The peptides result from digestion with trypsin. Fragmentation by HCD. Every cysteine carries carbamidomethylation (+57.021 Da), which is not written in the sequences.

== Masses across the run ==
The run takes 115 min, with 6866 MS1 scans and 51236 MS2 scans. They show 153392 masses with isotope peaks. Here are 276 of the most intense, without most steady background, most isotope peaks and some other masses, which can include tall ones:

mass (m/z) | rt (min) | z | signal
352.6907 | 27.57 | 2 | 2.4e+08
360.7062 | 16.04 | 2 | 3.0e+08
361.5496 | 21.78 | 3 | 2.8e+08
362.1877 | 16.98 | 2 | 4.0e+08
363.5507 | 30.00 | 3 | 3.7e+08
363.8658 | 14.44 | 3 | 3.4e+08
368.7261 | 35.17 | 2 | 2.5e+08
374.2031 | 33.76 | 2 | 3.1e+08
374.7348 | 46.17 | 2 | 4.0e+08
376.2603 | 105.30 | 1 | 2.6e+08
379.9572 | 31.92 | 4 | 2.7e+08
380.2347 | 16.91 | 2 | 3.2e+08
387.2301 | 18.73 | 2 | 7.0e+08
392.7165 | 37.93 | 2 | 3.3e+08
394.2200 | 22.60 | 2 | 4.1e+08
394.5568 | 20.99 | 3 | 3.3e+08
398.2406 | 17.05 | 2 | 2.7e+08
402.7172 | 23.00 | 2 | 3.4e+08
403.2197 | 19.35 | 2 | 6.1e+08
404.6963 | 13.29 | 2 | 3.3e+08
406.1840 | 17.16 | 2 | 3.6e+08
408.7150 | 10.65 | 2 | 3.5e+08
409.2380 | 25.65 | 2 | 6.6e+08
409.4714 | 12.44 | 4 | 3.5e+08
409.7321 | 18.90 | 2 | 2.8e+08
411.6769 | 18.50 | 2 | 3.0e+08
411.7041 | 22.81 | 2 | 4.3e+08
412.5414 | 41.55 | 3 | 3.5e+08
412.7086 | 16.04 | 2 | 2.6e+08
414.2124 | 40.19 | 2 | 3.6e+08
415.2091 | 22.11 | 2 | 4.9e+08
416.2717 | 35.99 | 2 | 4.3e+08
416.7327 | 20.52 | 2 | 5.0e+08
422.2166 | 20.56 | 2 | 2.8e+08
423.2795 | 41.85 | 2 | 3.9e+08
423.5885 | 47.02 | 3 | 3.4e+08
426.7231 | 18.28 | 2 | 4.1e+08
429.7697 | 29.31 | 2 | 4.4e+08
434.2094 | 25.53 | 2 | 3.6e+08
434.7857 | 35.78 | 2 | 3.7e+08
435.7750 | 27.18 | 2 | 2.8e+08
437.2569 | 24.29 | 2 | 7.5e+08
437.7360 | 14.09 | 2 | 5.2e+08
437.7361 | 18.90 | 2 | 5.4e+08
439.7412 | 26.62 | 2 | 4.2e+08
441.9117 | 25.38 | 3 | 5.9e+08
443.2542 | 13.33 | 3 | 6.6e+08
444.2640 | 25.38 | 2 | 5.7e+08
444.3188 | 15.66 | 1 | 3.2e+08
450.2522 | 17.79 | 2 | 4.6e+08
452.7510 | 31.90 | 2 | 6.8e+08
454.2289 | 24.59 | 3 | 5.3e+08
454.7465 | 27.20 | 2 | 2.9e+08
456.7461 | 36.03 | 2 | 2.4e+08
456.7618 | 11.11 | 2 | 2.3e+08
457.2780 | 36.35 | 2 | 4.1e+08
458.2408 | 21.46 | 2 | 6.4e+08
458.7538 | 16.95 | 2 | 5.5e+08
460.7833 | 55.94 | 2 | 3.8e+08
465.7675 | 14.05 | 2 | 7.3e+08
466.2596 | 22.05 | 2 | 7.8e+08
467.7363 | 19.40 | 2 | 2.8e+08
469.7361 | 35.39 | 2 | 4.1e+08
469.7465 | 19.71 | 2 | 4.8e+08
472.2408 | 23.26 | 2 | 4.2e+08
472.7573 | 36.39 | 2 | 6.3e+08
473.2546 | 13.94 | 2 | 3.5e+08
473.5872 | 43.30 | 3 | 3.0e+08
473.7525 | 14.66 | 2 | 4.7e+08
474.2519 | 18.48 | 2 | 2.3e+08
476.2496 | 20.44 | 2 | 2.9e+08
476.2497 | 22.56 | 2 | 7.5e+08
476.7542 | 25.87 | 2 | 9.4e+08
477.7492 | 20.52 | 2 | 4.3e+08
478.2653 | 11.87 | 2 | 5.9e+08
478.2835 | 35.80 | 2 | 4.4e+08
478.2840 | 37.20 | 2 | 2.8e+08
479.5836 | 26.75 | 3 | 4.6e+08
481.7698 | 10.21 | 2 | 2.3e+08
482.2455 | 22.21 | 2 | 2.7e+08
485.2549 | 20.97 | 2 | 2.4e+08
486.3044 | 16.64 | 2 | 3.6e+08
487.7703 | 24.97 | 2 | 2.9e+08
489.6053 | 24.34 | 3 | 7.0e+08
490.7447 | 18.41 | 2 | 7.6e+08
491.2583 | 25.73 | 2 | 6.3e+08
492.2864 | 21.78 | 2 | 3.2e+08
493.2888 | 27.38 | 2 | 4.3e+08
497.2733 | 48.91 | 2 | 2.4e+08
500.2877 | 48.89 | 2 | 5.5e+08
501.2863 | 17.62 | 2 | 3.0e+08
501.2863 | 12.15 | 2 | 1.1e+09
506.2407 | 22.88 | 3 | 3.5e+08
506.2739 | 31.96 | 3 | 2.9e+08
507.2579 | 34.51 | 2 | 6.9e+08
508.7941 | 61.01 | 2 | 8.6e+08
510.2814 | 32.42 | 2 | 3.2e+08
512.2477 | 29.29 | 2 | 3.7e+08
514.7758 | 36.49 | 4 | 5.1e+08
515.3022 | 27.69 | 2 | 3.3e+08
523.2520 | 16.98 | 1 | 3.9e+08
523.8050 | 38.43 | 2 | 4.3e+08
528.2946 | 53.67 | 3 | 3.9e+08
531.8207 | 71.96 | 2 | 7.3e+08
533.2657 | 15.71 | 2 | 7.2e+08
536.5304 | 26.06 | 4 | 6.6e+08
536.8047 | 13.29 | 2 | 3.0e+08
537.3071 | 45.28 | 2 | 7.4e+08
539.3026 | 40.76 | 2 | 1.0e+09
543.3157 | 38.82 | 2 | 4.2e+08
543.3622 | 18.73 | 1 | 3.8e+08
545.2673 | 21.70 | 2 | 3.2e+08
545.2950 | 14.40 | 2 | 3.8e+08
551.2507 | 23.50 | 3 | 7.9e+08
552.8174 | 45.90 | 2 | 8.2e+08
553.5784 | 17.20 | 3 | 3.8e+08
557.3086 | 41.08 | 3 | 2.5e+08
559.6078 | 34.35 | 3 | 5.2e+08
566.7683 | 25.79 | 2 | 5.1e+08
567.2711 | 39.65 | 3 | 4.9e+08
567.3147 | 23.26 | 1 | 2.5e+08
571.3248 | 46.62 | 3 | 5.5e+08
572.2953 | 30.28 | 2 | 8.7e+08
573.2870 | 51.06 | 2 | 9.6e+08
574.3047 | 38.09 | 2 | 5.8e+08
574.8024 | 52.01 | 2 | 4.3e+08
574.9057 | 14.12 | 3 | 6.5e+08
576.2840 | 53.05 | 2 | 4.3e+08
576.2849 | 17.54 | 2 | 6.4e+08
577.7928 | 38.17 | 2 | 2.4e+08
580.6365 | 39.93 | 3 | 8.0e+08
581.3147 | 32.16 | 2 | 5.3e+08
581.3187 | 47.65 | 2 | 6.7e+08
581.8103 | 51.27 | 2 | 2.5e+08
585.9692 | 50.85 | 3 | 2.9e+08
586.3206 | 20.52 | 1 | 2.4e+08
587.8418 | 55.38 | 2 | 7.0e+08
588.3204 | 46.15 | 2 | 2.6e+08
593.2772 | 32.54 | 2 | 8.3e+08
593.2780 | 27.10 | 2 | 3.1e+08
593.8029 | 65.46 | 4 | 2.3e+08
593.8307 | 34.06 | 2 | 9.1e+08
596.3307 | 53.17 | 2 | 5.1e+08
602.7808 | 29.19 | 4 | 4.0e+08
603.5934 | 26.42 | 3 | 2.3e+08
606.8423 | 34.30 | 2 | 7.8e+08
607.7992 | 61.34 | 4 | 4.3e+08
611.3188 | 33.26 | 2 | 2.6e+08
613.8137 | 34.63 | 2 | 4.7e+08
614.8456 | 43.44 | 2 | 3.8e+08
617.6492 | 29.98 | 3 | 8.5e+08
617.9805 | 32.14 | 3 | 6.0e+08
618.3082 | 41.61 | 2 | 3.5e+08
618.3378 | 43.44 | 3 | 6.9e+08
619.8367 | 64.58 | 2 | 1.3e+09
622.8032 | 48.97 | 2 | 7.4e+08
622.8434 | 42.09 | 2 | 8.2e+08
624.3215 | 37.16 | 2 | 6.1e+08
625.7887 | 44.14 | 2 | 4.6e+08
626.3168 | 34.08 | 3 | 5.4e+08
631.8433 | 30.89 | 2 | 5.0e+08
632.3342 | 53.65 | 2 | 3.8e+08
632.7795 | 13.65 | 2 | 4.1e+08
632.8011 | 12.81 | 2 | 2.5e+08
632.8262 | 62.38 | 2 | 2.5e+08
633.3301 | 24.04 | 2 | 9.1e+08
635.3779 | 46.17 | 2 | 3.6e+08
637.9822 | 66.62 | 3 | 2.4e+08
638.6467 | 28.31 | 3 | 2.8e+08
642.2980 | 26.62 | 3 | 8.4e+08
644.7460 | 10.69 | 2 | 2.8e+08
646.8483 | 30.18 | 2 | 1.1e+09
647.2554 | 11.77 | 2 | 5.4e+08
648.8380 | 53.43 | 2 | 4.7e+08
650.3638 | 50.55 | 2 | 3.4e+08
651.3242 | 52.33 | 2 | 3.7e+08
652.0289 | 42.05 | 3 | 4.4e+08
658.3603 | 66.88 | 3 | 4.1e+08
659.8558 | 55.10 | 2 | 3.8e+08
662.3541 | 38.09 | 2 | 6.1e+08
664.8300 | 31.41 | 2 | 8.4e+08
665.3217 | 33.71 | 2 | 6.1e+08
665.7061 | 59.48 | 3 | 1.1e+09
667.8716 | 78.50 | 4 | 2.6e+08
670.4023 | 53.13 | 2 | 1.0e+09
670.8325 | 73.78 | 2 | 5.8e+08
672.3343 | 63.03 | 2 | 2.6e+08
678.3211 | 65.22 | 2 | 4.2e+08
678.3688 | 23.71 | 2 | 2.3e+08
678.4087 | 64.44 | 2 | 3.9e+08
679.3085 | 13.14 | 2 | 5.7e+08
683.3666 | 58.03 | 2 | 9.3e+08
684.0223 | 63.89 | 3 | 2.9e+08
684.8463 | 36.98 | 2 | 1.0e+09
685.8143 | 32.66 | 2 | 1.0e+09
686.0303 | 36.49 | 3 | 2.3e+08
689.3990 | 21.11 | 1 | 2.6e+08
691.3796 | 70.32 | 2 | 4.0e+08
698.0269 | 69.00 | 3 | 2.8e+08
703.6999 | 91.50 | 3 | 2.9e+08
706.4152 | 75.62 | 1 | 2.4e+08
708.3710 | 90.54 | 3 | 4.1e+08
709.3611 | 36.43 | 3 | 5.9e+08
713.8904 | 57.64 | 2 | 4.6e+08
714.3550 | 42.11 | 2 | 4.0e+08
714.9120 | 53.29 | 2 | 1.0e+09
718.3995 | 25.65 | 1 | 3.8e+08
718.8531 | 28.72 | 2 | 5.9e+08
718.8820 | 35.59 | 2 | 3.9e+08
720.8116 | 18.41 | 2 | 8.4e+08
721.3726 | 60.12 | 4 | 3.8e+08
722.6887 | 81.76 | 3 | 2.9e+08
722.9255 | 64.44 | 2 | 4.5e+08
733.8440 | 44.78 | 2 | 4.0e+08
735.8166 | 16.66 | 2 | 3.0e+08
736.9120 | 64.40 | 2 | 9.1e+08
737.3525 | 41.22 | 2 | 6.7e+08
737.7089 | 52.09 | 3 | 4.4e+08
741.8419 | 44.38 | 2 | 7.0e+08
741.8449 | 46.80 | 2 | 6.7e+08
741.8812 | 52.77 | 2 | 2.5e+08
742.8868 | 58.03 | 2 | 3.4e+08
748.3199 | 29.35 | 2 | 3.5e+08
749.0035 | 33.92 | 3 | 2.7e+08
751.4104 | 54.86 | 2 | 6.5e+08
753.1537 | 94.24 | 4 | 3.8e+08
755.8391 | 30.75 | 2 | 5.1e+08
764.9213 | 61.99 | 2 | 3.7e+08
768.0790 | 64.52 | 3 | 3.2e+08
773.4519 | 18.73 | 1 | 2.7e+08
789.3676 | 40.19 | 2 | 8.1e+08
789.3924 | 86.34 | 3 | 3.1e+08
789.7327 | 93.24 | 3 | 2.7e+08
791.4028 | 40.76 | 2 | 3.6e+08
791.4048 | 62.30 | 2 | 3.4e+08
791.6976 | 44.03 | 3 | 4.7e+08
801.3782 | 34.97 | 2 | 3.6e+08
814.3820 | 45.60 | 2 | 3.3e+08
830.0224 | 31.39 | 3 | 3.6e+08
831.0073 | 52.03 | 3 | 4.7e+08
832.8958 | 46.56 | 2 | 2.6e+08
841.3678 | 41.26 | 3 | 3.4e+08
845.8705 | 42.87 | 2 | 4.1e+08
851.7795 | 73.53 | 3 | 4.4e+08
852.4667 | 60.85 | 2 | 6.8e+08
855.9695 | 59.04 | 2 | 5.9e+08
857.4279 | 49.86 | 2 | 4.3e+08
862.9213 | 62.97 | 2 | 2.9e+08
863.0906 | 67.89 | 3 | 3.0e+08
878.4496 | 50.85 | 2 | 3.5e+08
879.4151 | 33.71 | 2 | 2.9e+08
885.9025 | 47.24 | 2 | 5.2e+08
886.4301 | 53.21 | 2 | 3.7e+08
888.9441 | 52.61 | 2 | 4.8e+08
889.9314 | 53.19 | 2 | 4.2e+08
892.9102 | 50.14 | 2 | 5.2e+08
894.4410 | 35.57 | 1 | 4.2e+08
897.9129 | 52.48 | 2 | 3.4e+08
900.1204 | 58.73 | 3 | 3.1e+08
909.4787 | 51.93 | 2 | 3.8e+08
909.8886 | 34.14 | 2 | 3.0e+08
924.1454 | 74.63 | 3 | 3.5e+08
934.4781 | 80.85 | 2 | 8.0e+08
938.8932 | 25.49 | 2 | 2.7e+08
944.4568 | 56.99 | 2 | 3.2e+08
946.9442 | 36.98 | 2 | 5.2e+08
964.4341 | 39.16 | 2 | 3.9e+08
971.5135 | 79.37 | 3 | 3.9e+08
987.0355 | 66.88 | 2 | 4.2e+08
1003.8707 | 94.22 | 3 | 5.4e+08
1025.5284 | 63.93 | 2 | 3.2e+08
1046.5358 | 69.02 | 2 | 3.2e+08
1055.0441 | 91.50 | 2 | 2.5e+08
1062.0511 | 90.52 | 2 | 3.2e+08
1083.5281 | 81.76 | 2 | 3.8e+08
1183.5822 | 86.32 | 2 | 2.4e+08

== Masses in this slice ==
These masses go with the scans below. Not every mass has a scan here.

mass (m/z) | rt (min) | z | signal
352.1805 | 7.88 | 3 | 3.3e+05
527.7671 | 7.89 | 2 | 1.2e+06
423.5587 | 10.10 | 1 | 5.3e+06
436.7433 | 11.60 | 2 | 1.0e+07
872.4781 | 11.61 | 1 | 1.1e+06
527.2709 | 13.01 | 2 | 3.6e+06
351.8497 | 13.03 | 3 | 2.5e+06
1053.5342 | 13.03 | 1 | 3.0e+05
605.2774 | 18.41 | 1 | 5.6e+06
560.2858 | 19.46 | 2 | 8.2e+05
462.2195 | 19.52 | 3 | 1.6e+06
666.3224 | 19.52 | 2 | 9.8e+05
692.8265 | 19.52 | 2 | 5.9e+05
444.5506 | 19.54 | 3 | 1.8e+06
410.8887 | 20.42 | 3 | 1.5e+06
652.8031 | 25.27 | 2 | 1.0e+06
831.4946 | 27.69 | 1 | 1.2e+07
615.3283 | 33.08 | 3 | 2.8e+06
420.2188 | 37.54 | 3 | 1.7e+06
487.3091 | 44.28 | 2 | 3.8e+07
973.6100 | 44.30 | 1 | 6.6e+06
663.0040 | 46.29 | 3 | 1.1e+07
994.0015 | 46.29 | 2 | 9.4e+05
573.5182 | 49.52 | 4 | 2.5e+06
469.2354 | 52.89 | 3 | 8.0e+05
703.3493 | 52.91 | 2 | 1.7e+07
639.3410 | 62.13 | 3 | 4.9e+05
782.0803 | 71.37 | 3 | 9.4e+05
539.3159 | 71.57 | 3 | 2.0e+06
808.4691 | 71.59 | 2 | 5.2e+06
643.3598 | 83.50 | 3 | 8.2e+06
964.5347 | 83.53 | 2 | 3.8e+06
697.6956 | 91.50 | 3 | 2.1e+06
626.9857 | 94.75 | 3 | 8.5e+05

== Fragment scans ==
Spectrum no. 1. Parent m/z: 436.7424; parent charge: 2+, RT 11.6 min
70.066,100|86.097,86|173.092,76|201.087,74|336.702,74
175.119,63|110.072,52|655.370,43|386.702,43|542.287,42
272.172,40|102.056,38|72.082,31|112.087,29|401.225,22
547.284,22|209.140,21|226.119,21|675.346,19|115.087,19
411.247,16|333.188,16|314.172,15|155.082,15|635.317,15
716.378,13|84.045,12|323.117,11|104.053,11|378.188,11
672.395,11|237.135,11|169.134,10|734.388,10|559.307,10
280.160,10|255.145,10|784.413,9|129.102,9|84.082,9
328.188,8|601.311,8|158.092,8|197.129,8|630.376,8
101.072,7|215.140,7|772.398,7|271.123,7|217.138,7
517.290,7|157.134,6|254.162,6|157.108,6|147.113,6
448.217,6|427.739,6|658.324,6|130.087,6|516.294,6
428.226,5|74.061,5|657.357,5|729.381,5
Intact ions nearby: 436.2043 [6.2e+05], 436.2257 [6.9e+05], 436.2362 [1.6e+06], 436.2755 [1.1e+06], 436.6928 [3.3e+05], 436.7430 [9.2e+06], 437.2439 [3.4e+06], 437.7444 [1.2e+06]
Ion assignments: 70.066 = immonium P; 84.045 = immonium E-H2O; 86.097 = immonium L/I; 102.056 = immonium E; 104.053 = immonium M; 112.087 = immonium R-NH3; 157.108 = y1-H2O; 158.092 = y1-NH3; 173.092 = a2; 175.119 = y1; 201.087 = b2; 254.162 = y2-H2O; 255.145 = y2-NH3; 272.172 = y2; 280.160 = y4^2+; 314.172 = b3; 328.188 = y5-NH3^2+; 336.702 = y5^2+; 401.225 = y6^2+; 411.247 = y3-NH3; 427.739 = precursor-H2O^2+; 428.226 = precursor-NH3^2+; 542.287 = y4-NH3; 601.311 = b5; 655.370 = y5-NH3; 672.395 = y5; 784.413 = y6-NH3
Suggested sequence: AELMRPR
Confidence in the match: 0.99

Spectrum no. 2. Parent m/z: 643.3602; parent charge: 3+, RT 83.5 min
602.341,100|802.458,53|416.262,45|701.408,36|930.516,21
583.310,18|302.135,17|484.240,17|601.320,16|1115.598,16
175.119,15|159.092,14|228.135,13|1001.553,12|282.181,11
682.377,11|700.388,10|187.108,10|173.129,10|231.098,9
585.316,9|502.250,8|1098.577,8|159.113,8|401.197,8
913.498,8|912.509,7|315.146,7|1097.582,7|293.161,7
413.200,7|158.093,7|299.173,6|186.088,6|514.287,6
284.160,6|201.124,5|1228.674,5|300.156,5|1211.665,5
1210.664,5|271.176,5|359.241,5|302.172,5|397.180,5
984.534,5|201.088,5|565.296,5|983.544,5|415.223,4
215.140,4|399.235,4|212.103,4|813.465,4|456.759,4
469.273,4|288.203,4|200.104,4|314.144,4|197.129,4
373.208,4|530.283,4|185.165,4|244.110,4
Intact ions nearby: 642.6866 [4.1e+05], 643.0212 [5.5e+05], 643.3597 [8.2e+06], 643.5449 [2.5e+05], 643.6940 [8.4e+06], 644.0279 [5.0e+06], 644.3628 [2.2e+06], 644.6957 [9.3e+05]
Ion assignments: 158.093 = y1-NH3; 159.092 = immonium W; 159.113 = a2; 173.129 = internal-SL-CO; 175.119 = y1; 186.088 = internal-NA; 187.108 = b2; 197.129 = internal-LT-H2O; 200.104 = internal-AQ; 201.088 = internal-EA; 201.124 = internal-SL; 215.140 = internal-LT; 228.135 = internal-IN; 231.098 = internal-TE; 244.110 = internal-WG; 271.176 = y2-NH3; 282.181 = b3-H2O; 284.160 = internal-SLT-H2O; 288.203 = y2; 293.161 = y5-NH3^2+; 299.173 = internal-INA; 300.156 = internal-EAV; 302.135 = internal-TEA; 302.172 = internal-SLT; 314.144 = internal-NAQ; 315.146 = internal-WGA; 359.241 = y3; 399.235 = y4-NH3; 415.223 = internal-LTEA; 416.262 = y4; 456.759 = y8-H2O^2+; 530.283 = b5; 583.310 = b6-H2O; 585.316 = y5-NH3; 601.320 = b6; 602.341 = y5; 682.377 = b7-H2O; 700.388 = b7; 701.408 = y6; 802.458 = y7; 813.465 = b8; 912.509 = y8-H2O; 913.498 = y8-NH3; 930.516 = y8; 983.544 = y9-H2O; 984.534 = y9-NH3; 1001.553 = y9; 1097.582 = y10-H2O; 1098.577 = y10-NH3; 1115.598 = y10; 1210.664 = y11-H2O; 1211.665 = y11-NH3; 1228.674 = y11
Suggested sequence: VSLTEAVINAQTVWGALR
Confidence in the match: 0.99

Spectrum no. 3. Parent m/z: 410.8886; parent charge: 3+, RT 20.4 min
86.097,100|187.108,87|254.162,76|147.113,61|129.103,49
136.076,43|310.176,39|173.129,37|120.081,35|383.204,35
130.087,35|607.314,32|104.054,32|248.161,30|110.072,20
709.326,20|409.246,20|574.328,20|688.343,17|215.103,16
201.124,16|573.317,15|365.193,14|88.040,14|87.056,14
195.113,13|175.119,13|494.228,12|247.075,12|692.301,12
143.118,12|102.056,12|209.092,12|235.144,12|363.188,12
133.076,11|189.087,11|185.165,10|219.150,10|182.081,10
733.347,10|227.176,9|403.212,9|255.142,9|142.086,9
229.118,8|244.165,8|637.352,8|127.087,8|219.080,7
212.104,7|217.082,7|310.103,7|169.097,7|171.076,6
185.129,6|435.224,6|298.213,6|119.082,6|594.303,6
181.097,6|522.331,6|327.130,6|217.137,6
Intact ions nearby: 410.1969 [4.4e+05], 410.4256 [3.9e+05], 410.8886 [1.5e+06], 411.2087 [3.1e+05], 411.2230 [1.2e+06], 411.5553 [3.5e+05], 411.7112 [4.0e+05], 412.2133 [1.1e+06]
Ion assignments: 86.097 = immonium L/I; 87.056 = immonium N; 88.040 = immonium D; 102.056 = immonium E; 129.103 = y1-H2O; 130.087 = y1-NH3; 136.076 = immonium Y; 147.113 = y1; 254.162 = b2; 310.176 = y2; 327.130 = internal-PND; 365.193 = b3-H2O; 383.204 = b3; 409.246 = y3; 522.331 = y4; 594.303 = b5; 637.352 = y5; 692.301 = b6-NH3; 709.326 = b6
Suggested sequence: RPEPNDLVYK
Confidence in the match: 0.99

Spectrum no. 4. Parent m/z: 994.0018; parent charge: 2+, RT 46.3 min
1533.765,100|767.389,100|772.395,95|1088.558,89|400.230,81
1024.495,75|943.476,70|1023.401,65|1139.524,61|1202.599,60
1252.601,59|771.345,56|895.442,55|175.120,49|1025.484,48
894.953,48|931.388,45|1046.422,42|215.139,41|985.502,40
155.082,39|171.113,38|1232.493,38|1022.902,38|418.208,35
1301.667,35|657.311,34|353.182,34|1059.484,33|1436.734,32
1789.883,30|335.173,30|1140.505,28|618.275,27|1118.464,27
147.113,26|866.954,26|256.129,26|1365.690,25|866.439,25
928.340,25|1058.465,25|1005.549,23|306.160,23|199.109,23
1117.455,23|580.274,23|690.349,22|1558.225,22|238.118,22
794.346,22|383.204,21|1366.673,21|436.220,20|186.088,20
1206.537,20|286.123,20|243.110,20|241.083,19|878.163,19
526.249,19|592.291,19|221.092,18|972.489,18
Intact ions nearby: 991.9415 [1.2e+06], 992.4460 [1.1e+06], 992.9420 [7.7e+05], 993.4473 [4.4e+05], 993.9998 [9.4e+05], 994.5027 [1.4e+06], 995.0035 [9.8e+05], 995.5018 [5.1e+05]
Ion assignments: 155.082 = internal-PG; 171.113 = a2; 175.120 = y1; 199.109 = b2; 238.118 = b3-H2O; 256.129 = b3; 335.173 = b4-H2O; 353.182 = b4; 436.220 = b5-H2O; 767.389 = y13^2+; 772.395 = y6; 866.439 = y15^2+; 894.953 = y16^2+; 943.476 = y17^2+; 985.502 = precursor-NH3^2+; 1024.495 = y8; 1139.524 = y9; 1252.601 = y10; 1365.690 = y11; 1436.734 = y12; 1533.765 = y13
Suggested sequence: TPGPTPAIIDHDSTFYVR
Confidence in the match: 0.99
Likely co-fragmented peptide: GAGMPGMFGGAPPSAGGGCEDADCGGPCPGAR [z=3] - 186.088 = b3; 400.230 = y4; 657.311 = y6; 931.388 = y9; 1046.422 = y10; 1117.455 = y11

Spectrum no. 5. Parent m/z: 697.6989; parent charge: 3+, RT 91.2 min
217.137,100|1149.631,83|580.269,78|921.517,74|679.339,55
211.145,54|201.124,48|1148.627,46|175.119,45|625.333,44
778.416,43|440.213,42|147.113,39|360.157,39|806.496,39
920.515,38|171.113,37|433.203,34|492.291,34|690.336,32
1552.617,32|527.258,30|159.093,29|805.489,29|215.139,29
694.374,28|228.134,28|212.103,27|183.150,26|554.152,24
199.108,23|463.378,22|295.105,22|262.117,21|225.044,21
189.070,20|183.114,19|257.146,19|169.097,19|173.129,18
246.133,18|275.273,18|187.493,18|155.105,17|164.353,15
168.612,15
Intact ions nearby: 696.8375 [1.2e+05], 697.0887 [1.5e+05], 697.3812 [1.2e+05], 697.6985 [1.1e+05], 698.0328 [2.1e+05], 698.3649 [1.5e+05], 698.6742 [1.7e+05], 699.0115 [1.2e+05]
Ion assignments: no ion series assigned
Suggested sequence: unidentified

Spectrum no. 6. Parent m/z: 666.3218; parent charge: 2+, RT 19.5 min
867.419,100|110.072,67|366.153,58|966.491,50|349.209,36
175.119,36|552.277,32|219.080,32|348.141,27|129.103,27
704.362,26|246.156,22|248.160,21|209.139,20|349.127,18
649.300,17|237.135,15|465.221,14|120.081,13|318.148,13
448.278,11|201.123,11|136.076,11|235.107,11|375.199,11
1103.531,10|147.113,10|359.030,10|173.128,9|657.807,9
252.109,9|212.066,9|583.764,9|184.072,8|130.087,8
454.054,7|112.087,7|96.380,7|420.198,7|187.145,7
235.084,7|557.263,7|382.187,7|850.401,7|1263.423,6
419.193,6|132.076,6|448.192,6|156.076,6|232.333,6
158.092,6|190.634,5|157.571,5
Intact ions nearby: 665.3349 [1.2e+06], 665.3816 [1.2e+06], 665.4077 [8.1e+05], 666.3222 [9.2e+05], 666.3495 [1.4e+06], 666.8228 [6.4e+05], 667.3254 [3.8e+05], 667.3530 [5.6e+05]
Ion assignments: 110.072 = immonium H; 112.087 = immonium R-NH3; 136.076 = immonium Y; 158.092 = y1-NH3; 173.128 = internal-SL-CO; 175.119 = y1; 201.123 = internal-SL; 209.139 = internal-HV-CO; 212.066 = b2-NH3; 237.135 = internal-HV; 246.156 = y2; 252.109 = internal-NH; 348.141 = b3-H2O; 349.127 = b3-NH3; 366.153 = b3; 375.199 = y3; 448.192 = b4-NH3; 465.221 = b4; 552.277 = y9^2+; 657.807 = precursor-NH3^2+; 704.362 = y6; 850.401 = y7-NH3; 867.419 = y7; 966.491 = y8
Suggested sequence: NNHVYSLEEAR
Confidence in the match: 0.99

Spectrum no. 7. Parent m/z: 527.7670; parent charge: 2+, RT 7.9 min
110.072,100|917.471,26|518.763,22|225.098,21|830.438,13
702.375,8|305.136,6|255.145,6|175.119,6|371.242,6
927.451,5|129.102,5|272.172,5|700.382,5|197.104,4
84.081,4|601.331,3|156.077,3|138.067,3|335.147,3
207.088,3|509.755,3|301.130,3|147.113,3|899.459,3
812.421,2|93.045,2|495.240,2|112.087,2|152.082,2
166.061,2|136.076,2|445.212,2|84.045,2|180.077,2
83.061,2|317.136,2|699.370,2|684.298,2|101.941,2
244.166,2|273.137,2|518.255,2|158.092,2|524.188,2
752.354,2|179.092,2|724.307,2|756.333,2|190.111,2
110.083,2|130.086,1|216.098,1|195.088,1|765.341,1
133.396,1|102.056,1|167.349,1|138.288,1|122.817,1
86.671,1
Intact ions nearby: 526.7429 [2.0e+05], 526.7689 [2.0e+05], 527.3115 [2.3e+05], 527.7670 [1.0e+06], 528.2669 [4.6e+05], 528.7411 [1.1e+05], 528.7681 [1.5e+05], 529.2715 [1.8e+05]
Ion assignments: 84.045 = immonium E-H2O; 102.056 = immonium E; 110.072 = immonium H; 112.087 = immonium R-NH3; 158.092 = y1-NH3; 175.119 = y1; 197.104 = a2; 207.088 = b2-H2O; 216.098 = internal-SQ; 225.098 = b2; 255.145 = y2-NH3; 272.172 = y2; 335.147 = b3-H2O; 371.242 = y3; 518.763 = precursor-H2O^2+; 601.331 = y5; 684.298 = b6; 702.375 = y6; 812.421 = y7-H2O; 830.438 = y7; 899.459 = y8-H2O; 917.471 = y8
Suggested sequence: HSQTTEVPR
Confidence in the match: 0.99

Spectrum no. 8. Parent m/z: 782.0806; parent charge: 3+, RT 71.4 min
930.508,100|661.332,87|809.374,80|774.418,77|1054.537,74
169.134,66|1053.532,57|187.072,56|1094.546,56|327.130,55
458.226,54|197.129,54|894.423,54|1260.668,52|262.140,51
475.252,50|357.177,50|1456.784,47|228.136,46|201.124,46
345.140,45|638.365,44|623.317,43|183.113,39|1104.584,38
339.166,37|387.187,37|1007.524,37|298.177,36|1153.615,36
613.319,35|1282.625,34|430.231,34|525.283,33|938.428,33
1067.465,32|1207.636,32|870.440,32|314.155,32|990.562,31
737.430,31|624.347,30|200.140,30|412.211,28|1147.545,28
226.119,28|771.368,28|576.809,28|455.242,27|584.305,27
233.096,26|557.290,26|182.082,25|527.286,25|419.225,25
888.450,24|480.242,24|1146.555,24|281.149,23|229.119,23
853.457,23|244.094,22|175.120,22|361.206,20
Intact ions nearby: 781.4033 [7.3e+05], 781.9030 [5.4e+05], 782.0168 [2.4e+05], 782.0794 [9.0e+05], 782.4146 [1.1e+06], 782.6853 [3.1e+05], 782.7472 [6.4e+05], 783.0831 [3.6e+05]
Ion assignments: 187.072 = b2; 262.140 = y2; 298.177 = internal-PVT; 327.130 = b4-H2O; 345.140 = b4; 361.206 = y3; 387.187 = internal-DTGI; 430.231 = a5; 458.226 = b5; 475.252 = y4; 527.286 = internal-PVTTQ; 557.290 = b6; 584.305 = internal-PVTTQG; 661.332 = y5; 771.368 = b8-H2O; 774.418 = y6; 870.440 = b9-H2O; 888.450 = b9; 930.508 = y8; 1260.668 = y11; 1456.784 = y13
Suggested sequence: ADTGIVTMVPVTTQGVIWNVDK
Confidence in the match: 0.99

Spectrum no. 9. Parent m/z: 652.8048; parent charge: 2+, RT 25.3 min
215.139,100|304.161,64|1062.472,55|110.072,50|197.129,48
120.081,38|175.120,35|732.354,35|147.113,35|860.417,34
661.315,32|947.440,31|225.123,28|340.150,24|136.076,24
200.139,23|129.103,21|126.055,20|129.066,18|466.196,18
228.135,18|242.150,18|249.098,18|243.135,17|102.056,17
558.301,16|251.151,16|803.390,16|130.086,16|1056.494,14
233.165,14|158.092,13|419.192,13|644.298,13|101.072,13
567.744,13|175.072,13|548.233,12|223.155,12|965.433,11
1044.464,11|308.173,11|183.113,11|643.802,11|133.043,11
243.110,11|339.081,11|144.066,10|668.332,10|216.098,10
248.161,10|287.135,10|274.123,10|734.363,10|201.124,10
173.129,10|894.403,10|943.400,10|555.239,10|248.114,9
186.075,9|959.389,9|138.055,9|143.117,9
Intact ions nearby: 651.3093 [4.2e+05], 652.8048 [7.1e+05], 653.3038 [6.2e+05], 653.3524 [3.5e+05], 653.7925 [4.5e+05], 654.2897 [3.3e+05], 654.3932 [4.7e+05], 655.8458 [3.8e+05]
Ion assignments: 101.072 = internal-GA-CO; 102.056 = a1; 129.066 = internal-GA; 158.092 = y1-NH3; 175.120 = y1; 215.139 = a2; 216.098 = internal-SGA; 225.123 = b2-H2O; 243.135 = b2; 287.135 = y2-NH3; 304.161 = y2; 340.150 = b3-H2O; 419.192 = y3; 548.233 = y4; 555.239 = b6-H2O; 643.802 = precursor-H2O^2+; 644.298 = b7; 661.315 = y5; 732.354 = y6; 803.390 = y7; 860.417 = y8; 947.440 = y9; 1044.464 = y10-H2O; 1062.472 = y10
Suggested sequence: EIDSGAALEDER
Confidence in the match: 0.99

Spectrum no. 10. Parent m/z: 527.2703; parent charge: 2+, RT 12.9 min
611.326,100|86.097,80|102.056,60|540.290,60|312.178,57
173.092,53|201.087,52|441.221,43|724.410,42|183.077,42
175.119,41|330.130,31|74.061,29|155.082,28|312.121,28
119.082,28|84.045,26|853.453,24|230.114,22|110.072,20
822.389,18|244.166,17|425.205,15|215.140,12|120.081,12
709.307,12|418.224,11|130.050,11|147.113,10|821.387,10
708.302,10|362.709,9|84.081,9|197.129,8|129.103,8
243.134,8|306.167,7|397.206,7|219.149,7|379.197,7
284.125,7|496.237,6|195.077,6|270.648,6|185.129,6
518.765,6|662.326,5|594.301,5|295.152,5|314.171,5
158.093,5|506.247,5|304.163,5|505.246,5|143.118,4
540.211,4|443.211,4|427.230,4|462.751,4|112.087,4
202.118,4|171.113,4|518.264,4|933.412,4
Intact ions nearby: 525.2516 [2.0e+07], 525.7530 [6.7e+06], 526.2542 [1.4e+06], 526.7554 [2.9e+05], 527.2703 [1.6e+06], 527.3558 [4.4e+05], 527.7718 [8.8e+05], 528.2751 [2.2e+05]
Ion assignments: 84.045 = immonium E-H2O; 86.097 = immonium L/I; 102.056 = a1; 110.072 = immonium H; 112.087 = immonium R-NH3; 143.118 = internal-AV-CO; 158.093 = y1-NH3; 171.113 = internal-AV; 173.092 = a2; 175.119 = y1; 183.077 = b2-H2O; 185.129 = internal-LA; 201.087 = b2; 215.140 = internal-EL-CO; 243.134 = internal-EL; 270.648 = y4^2+; 295.152 = y2-NH3; 306.167 = y5^2+; 312.121 = b3-H2O; 312.178 = y2; 314.171 = internal-AEL; 330.130 = b3; 362.709 = y6^2+; 418.224 = y7-H2O^2+; 425.205 = b4-H2O; 427.230 = y7^2+; 441.221 = y3; 443.211 = b4; 462.751 = y8^2+; 496.237 = b5-H2O; 518.264 = precursor-H2O^2+; 540.290 = y4; 594.301 = y5-NH3; 611.326 = y5; 724.410 = y6; 853.453 = y7
Suggested sequence: EAELAVEHR
Confidence in the match: 0.99

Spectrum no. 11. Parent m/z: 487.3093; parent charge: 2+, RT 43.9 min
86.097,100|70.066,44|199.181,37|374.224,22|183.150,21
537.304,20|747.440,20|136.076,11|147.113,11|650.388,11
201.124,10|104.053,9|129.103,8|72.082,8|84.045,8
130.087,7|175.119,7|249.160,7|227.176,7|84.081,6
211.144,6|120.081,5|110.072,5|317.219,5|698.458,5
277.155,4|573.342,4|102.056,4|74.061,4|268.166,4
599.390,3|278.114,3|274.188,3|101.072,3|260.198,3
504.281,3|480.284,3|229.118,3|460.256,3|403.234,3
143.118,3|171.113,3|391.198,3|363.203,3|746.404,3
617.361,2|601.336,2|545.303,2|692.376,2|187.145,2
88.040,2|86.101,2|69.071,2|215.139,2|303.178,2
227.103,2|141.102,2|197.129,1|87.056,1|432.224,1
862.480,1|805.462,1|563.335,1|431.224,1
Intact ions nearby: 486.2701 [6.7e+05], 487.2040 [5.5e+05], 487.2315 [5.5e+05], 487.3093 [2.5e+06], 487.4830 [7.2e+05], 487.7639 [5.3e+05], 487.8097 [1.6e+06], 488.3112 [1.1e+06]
Ion assignments: 70.066 = immonium P; 84.081 = immonium K-NH3; 86.097 = immonium L/I; 129.103 = y1-H2O; 130.087 = y1-NH3; 136.076 = immonium Y; 143.118 = internal-IG-CO; 147.113 = y1; 171.113 = internal-IG; 183.150 = internal-IP-CO; 199.181 = a2; 211.144 = internal-IP; 227.176 = b2; 260.198 = y2; 268.166 = internal-PIG; 278.114 = internal-GYG; 317.219 = y3; 374.224 = y7^2+; 391.198 = internal-IGYG; 480.284 = y4; 537.304 = y5; 601.336 = internal-PIGYGI; 650.388 = y6; 747.440 = y7
Suggested sequence: LIPIGYGIK
Confidence in the match: 0.99

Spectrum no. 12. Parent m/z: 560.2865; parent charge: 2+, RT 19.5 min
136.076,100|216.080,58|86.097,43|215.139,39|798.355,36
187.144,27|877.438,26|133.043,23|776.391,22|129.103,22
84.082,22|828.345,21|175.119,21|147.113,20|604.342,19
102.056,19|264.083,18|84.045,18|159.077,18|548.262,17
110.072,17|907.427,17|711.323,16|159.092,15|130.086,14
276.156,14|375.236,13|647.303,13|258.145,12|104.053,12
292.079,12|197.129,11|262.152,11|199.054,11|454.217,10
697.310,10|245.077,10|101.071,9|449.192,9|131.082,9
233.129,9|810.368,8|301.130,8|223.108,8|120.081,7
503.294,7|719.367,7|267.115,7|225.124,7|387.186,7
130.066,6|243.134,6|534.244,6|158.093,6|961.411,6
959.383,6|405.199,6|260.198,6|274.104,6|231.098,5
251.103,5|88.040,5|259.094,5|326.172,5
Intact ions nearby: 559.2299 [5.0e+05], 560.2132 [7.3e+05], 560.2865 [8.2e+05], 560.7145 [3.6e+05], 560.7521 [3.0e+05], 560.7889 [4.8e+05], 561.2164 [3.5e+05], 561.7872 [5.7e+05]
Ion assignments: 84.045 = immonium E-H2O; 86.097 = immonium L/I; 88.040 = immonium D; 101.071 = immonium Q; 102.056 = a1; 158.093 = y1-NH3; 175.119 = y1; 215.139 = a2; 225.124 = b2-H2O; 243.134 = b2; 262.152 = y2; 274.104 = internal-TGD; 326.172 = b3-H2O; 375.236 = y3; 387.186 = internal-LTGD; 503.294 = y4; 604.342 = y5; 719.367 = y6; 776.391 = y7; 877.438 = y8
Suggested sequence: ELTGDTQLSR
Confidence in the match: 0.99
Likely co-fragmented peptide: TGYSYVNCR [z=2] - 159.077 = b2; 449.192 = y3; 548.262 = y4; 711.323 = y5; 798.355 = y6

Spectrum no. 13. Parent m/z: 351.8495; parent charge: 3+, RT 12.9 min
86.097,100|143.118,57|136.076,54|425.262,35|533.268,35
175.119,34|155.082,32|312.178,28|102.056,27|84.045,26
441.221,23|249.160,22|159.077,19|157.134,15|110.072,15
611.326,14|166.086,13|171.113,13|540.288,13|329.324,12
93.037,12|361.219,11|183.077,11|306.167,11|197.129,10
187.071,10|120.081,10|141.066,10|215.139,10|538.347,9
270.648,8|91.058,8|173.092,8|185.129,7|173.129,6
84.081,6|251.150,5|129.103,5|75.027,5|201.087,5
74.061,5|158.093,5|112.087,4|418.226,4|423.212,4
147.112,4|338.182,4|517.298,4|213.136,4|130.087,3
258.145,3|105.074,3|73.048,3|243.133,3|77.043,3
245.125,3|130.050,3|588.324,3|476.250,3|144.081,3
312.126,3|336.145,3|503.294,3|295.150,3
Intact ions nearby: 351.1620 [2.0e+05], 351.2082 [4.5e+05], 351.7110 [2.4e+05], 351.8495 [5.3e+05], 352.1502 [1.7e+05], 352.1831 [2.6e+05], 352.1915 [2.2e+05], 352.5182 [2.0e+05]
The same neutral mass as scan 10, at another charge and at about the same time. The peaks in common include that scan's b2, y1, y2, y3, y4, y4^2+, y5 and y5^2+.
Ion assignments: 84.045 = immonium E-H2O; 86.097 = immonium L/I; 102.056 = a1; 110.072 = immonium H; 112.087 = immonium R-NH3; 158.093 = y1-NH3; 173.092 = a2; 175.119 = y1; 183.077 = b2-H2O; 201.087 = b2; 270.648 = y4^2+; 295.150 = y2-NH3; 306.167 = y5^2+; 312.178 = y2; 418.226 = y7-H2O^2+; 423.212 = y3-H2O; 441.221 = y3; 540.288 = y4; 611.326 = y5
Suggested sequence: EAELAVEHR
Confidence in the match: 0.99

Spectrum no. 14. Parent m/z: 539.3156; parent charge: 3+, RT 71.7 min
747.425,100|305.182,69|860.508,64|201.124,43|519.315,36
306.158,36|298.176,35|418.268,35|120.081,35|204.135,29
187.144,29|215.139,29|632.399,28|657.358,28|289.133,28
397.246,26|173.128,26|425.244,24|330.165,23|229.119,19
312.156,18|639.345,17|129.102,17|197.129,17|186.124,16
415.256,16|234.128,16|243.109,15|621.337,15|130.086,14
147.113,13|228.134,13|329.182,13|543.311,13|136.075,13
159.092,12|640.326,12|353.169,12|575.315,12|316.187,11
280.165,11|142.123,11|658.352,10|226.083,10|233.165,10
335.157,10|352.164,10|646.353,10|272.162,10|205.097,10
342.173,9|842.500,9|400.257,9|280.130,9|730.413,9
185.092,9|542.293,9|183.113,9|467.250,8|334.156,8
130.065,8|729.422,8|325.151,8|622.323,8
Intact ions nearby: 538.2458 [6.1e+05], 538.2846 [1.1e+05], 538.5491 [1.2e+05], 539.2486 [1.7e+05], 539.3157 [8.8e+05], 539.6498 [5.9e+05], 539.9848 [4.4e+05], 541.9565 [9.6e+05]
Ion assignments: 129.102 = y1-H2O; 130.086 = y1-NH3; 147.113 = y1; 186.124 = y2-H2O; 187.144 = a2; 197.129 = b2-H2O; 201.124 = y4-NH3^2+; 204.135 = y2; 215.139 = b2; 228.134 = internal-VQ; 229.119 = internal-LD; 243.109 = internal-QN; 272.162 = internal-LTG; 298.176 = b3-H2O; 305.182 = y3; 312.156 = internal-DLT-H2O; 316.187 = b3; 329.182 = internal-TVQ; 330.165 = internal-DLT; 397.246 = b4-H2O; 400.257 = y4-H2O; 415.256 = b4; 418.268 = y4; 519.315 = y5; 543.311 = b5; 632.399 = y6; 639.345 = b6-H2O; 640.326 = b6-NH3; 657.358 = b6; 729.422 = y7-H2O; 747.425 = y7; 842.500 = y8-H2O; 860.508 = y8
Suggested sequence: LTTVQNVLDLTLTGK
Confidence in the match: 0.99

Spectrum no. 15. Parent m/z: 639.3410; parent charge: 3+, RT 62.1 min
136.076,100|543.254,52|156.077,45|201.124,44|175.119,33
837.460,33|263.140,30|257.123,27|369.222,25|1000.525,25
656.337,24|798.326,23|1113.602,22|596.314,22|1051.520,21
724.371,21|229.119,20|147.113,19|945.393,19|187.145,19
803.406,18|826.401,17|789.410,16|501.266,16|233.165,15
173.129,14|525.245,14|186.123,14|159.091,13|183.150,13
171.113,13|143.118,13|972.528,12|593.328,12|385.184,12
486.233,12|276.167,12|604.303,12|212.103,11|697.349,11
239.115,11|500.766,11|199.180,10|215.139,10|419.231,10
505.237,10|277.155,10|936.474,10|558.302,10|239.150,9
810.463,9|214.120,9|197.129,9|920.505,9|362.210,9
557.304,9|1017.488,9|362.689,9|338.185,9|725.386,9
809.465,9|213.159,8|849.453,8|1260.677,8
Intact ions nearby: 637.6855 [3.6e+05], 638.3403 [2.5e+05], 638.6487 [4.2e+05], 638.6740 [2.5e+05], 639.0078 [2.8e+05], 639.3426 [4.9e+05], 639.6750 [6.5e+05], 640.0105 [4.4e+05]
Ion assignments: 136.076 = immonium Y; 143.118 = internal-LG-CO; 156.077 = y1; 171.113 = internal-LG; 239.115 = y2-H2O; 239.150 = b2-NH3; 257.123 = y2; 277.155 = internal-LY; 362.689 = b6^2+; 385.184 = y4; 419.231 = b7^2+; 486.233 = y5; 500.766 = b8^2+; 525.245 = y6-H2O; 543.254 = y6; 557.304 = b9^2+; 596.314 = b5; 656.337 = y7; 724.371 = b6; 803.406 = y8; 809.465 = a7; 837.460 = b7; 972.528 = a8; 1000.525 = b8; 1113.602 = b9; 1260.677 = b10
Suggested sequence: VRPQDQLYLFLGTGATH
Confidence in the match: 0.99

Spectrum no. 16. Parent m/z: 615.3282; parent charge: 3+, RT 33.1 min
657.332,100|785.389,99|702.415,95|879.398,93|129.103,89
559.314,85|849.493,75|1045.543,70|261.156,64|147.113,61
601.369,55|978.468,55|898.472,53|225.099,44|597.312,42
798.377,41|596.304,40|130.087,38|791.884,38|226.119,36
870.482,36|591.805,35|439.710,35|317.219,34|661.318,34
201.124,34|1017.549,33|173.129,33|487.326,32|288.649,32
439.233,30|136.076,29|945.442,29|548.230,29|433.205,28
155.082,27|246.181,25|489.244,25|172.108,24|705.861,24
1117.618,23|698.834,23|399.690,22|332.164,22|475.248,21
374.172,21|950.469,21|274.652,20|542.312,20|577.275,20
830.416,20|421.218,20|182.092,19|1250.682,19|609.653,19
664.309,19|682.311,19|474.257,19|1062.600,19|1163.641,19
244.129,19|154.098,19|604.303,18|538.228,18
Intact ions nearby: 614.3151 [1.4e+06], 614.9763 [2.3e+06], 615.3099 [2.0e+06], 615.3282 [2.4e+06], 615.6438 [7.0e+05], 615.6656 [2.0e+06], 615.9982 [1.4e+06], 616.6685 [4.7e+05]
Ion assignments: 129.103 = y1-H2O; 130.087 = y1-NH3; 147.113 = y1; 172.108 = a2; 182.092 = b2-H2O; 246.181 = y2; 288.649 = b6-H2O^2+; 317.219 = y3; 332.164 = b7-H2O^2+; 439.233 = b5-H2O; 439.710 = b10-H2O^2+; 487.326 = y5; 489.244 = b11-H2O^2+; 577.275 = b6-NH3; 601.369 = y6; 609.653 = precursor-NH3^3+; 664.309 = b7-NH3; 698.834 = b15-H2O^2+; 702.415 = y7; 849.493 = y8; 879.398 = b10-NH3; 978.468 = b11-NH3; 1062.600 = y11; 1163.641 = y12; 1250.682 = y13
Suggested sequence: QAAVSHSTGGVFTNGLAVK
Confidence in the match: 0.99
Likely co-fragmented peptide: RTVAGGDQIFHLDGDNK [z=3] - 261.156 = y2; 433.205 = y4; 548.230 = y5; 657.332 = b7; 661.318 = y6; 785.389 = b8; 798.377 = y7; 898.472 = b9; 945.442 = y8; 1045.543 = b10

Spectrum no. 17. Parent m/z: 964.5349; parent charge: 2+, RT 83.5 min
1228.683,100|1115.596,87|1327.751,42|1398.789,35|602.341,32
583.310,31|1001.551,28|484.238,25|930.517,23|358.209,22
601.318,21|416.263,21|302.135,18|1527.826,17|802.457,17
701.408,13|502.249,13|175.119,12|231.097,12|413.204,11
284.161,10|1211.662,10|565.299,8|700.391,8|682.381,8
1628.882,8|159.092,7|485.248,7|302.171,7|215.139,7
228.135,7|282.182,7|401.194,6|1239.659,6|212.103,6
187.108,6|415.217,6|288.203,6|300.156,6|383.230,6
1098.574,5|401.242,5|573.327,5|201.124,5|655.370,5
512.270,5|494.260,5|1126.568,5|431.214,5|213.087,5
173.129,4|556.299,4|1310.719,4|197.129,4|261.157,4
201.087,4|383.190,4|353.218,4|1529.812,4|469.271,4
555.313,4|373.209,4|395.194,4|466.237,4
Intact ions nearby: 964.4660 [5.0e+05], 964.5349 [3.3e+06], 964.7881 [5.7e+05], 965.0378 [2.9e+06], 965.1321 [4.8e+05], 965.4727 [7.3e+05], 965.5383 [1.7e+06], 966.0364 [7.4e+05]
Same neutral mass as scan 2, at another charge and at about the same time. The peaks in common include scan 2's y4, y5, y6, y7, y8, y9, y10 and y11.
Ion assignments: 159.092 = immonium W; 173.129 = internal-SL-CO; 175.119 = y1; 187.108 = b2; 197.129 = internal-LT-H2O; 201.087 = internal-EA; 201.124 = internal-SL; 213.087 = internal-TE-H2O; 215.139 = internal-LT; 228.135 = internal-IN; 231.097 = internal-TE; 282.182 = b3-H2O; 284.161 = internal-SLT-H2O; 288.203 = y2; 300.156 = internal-EAV; 302.135 = internal-TEA; 302.171 = internal-SLT; 383.230 = b4-H2O; 401.242 = b4; 415.217 = internal-LTEA; 416.263 = y4; 431.214 = internal-SLTE; 512.270 = b5-H2O; 573.327 = a6; 583.310 = b6-H2O; 601.318 = b6; 602.341 = y5; 655.370 = y12-H2O^2+; 682.381 = b7-H2O; 700.391 = b7; 701.408 = y6; 802.457 = y7; 930.517 = y8; 1001.551 = y9; 1098.574 = y10-NH3; 1115.596 = y10; 1211.662 = y11-NH3; 1228.683 = y11; 1310.719 = y12-NH3; 1327.751 = y12; 1398.789 = y13; 1527.826 = y14; 1628.882 = y15
Suggested sequence: VSLTEAVINAQTVWGALR
Confidence in the match: 0.99

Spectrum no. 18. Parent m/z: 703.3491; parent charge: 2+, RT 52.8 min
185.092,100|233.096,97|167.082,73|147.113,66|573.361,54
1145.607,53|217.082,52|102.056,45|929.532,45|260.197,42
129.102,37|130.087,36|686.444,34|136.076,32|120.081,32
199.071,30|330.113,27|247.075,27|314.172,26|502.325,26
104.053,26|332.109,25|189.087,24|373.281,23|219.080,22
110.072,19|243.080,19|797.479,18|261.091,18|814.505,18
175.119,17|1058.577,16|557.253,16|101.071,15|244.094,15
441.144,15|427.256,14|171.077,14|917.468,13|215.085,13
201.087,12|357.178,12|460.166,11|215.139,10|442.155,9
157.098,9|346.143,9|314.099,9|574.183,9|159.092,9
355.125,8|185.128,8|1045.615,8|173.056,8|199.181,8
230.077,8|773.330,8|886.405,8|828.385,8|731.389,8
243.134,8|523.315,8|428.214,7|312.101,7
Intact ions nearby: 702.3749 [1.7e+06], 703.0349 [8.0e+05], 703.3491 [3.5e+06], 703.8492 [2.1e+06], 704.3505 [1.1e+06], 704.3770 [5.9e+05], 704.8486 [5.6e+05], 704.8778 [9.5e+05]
Ion assignments: 101.071 = immonium Q; 102.056 = a1; 104.053 = immonium M; 129.102 = y1-H2O; 130.087 = y1-NH3; 147.113 = y1; 185.128 = internal-LA; 189.087 = internal-SE-CO; 199.071 = internal-SE-H2O; 201.087 = internal-AE; 215.139 = internal-EI-CO; 217.082 = internal-SE; 219.080 = internal-MS; 233.096 = a2; 243.080 = b2-H2O; 243.134 = internal-EI; 244.094 = internal-DQ; 260.197 = y2; 261.091 = b2; 314.099 = internal-SED-H2O; 314.172 = internal-LAE; 330.113 = b3-H2O; 332.109 = internal-SED; 357.178 = internal-DQL; 373.281 = y3; 427.256 = internal-LAEI; 428.214 = internal-DQLA; 460.166 = internal-SEDQ; 502.325 = y4; 573.361 = y5; 574.183 = b5-H2O; 686.444 = y6; 797.479 = y7-NH3; 814.505 = y7; 929.532 = y8; 1058.577 = y9; 1145.607 = y10
Suggested sequence: EMSEDQLAEIIK
Confidence in the match: 0.99

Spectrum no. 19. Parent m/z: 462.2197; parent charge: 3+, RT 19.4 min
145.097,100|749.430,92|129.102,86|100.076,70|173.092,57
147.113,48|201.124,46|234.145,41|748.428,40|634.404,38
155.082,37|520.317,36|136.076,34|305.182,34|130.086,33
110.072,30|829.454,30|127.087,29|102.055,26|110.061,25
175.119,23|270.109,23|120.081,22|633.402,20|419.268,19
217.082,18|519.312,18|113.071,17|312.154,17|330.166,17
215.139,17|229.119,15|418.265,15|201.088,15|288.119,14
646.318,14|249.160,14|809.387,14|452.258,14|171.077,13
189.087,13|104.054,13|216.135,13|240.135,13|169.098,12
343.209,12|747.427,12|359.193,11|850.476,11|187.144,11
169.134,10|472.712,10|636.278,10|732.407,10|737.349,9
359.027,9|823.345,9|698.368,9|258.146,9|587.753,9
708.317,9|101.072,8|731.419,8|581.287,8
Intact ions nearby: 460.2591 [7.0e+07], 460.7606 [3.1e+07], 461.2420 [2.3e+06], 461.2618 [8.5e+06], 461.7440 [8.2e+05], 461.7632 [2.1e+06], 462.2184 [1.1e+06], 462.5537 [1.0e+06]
Ion assignments: 102.055 = immonium E; 104.054 = immonium M; 110.072 = immonium H; 129.102 = y1-H2O; 130.086 = y1-NH3; 147.113 = y1; 258.146 = y2-H2O; 472.712 = y8^2+; 587.753 = y10^2+; 636.278 = y11^2+
Suggested sequence: LPTEHEAAEMEK
Confidence in the match: 0.90

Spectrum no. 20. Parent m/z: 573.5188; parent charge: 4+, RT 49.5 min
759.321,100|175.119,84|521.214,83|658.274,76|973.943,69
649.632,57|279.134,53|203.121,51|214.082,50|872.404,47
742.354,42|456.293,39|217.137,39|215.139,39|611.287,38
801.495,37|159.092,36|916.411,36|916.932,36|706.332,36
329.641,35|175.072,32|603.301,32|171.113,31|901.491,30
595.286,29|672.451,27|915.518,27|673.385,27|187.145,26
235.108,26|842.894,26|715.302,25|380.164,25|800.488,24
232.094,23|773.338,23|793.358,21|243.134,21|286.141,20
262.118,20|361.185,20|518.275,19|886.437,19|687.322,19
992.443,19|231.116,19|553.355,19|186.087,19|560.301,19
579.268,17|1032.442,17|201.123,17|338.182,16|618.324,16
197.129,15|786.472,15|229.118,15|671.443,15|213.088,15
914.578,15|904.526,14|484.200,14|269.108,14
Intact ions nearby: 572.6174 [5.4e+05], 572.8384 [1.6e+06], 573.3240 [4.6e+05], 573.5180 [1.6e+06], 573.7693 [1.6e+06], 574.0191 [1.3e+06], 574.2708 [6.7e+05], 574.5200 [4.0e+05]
Ion assignments: 159.092 = immonium W; 171.113 = internal-GL; 175.072 = b2; 175.119 = y1; 187.145 = internal-IT-CO; 197.129 = internal-IT-H2O; 201.123 = internal-LD-CO; 214.082 = b3-H2O; 215.139 = internal-IT; 229.118 = internal-LD; 232.094 = b3; 286.141 = internal-GLD; 329.641 = y5^2+; 361.185 = y3; 380.164 = y6^2+; 518.275 = internal-DFVR; 521.214 = y4; 611.287 = y14^3+; 649.632 = y15^3+; 658.274 = y5; 687.322 = y16^3+; 715.302 = y11^2+; 759.321 = y6; 793.358 = y12^2+; 842.894 = y13^2+; 872.404 = y7; 973.943 = y15^2+; 992.443 = b17-H2O^2+; 1032.442 = y8
Suggested sequence: SSGLDFVRPNWCITHCADR
Confidence in the match: 0.99

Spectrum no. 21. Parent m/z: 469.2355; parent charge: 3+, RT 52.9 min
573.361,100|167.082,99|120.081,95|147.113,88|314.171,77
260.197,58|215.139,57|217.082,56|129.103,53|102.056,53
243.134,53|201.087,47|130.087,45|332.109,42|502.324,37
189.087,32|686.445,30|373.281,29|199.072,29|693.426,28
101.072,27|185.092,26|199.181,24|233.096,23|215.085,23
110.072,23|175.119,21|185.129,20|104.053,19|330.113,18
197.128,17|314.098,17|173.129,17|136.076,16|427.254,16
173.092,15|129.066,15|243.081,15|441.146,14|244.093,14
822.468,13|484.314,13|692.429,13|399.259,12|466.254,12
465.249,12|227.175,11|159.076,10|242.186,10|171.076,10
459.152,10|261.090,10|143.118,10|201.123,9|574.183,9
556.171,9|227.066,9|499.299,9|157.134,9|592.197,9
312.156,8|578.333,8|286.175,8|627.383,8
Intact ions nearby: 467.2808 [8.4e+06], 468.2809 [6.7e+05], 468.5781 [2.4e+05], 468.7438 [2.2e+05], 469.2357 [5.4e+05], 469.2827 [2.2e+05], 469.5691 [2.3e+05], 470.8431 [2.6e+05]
Same neutral mass as scan 18, at another charge and at about the same time. The peaks in common include scan 18's b2, y1, y2, y3, y4, y5 and y6.
Ion assignments: 101.072 = immonium Q; 102.056 = a1; 104.053 = immonium M; 129.103 = y1-H2O; 130.087 = y1-NH3; 147.113 = y1; 233.096 = a2; 242.186 = y2-H2O; 243.081 = b2-H2O; 260.197 = y2; 261.090 = b2; 314.098 = internal-SED-H2O; 314.171 = internal-LAE; 330.113 = b3-H2O; 332.109 = internal-SED; 373.281 = y3; 427.254 = internal-LAEI; 459.152 = b4-H2O; 484.314 = y4-H2O; 502.324 = y4; 573.361 = y5; 574.183 = b5-H2O; 592.197 = b5; 686.445 = y6
Suggested sequence: EMSEDQLAEIIK
Confidence in the match: 0.99

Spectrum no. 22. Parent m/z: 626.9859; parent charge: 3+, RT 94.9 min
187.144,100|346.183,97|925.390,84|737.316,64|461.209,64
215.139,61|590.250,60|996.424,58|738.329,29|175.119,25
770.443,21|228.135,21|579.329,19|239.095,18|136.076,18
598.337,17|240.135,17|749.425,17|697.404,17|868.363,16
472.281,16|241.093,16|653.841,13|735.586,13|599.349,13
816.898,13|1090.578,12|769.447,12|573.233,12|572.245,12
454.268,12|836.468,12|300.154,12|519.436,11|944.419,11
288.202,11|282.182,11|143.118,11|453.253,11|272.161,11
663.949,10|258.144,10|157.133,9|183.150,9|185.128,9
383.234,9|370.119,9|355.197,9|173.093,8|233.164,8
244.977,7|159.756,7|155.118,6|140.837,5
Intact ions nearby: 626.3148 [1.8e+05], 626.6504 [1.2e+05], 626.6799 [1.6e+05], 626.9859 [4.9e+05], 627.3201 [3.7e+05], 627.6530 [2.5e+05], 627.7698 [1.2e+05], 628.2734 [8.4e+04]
Ion assignments: 157.133 = internal-AL-CO; 175.119 = y1; 185.128 = internal-AL; 187.144 = a2; 215.139 = b2; 228.135 = internal-NL; 240.135 = internal-VSA-H2O; 258.144 = internal-VSA; 272.161 = internal-SAL; 346.183 = y3; 383.234 = b4-H2O; 454.268 = b5-H2O; 461.209 = y4; 472.281 = b5; 572.245 = y5-H2O; 573.233 = y5-NH3; 590.250 = y5; 737.316 = y6; 770.443 = b8; 868.363 = y7; 925.390 = y8; 996.424 = y9
Suggested sequence: TLVSALANLAGMFEN(+0.98)GNR
Confidence in the match: 0.98

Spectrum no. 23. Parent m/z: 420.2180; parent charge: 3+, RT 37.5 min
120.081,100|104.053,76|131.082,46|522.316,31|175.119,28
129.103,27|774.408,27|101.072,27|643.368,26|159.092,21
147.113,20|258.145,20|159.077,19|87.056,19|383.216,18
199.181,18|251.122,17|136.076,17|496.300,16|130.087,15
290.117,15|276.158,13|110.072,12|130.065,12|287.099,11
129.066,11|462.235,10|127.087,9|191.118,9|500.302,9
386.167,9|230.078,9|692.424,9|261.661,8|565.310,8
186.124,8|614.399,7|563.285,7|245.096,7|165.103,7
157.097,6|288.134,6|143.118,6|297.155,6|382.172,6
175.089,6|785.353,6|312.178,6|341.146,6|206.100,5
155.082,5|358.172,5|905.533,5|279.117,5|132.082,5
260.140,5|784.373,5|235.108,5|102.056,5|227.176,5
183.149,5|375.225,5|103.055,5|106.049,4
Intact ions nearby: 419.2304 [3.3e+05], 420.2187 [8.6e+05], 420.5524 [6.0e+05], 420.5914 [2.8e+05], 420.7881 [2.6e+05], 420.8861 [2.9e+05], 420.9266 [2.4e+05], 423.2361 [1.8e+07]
Ion assignments: 87.056 = immonium N; 104.053 = immonium M; 110.072 = immonium H; 120.081 = immonium F; 129.103 = a2; 157.097 = b2; 175.119 = y1; 287.099 = internal-GDN; 312.178 = y2; 358.172 = a4; 383.216 = y3; 386.167 = b4; 496.300 = y4; 643.368 = y5; 774.408 = y6
Suggested sequence: VGDNVMFLAHR
Confidence in the match: 0.99

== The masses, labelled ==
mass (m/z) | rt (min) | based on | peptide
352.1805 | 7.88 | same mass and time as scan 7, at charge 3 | HSQTTEVPR
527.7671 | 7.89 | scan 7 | HSQTTEVPR
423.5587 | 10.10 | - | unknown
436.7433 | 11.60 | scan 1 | AELMRPR
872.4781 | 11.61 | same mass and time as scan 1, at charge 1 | AELMRPR
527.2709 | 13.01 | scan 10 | EAELAVEHR
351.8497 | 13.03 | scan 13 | EAELAVEHR
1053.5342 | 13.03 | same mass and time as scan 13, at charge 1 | EAELAVEHR
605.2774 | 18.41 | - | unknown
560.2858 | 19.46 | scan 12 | ELTGDTQLSR
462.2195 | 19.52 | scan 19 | LPTEHEAAEMEK
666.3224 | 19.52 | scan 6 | NNHVYSLEEAR
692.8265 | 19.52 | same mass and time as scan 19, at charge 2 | LPTEHEAAEMEK
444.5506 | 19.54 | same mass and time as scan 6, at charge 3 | NNHVYSLEEAR
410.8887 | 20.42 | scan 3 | RPEPNDLVYK
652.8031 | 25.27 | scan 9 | EIDSGAALEDER
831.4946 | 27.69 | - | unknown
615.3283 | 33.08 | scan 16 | QAAVSHSTGGVFTNGLAVK
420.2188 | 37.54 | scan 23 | VGDNVMFLAHR
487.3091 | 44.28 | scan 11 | LIPIGYGIK
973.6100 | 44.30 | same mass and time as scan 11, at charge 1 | LIPIGYGIK
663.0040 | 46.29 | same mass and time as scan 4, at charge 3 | TPGPTPAIIDHDSTFYVR
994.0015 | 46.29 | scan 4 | TPGPTPAIIDHDSTFYVR
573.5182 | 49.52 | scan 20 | SSGLDFVRPNWCITHCADR
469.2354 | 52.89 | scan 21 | EMSEDQLAEIIK
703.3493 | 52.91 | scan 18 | EMSEDQLAEIIK
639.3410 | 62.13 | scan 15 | VRPQDQLYLFLGTGATH
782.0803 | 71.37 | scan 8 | ADTGIVTMVPVTTQGVIWNVDK
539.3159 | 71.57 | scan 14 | LTTVQNVLDLTLTGK
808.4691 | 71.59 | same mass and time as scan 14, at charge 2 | LTTVQNVLDLTLTGK
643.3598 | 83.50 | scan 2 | VSLTEAVINAQTVWGALR
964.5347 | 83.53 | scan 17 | VSLTEAVINAQTVWGALR
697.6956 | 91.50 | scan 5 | unknown
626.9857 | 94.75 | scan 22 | TLVSALANLAGMFEN(+0.98)GNR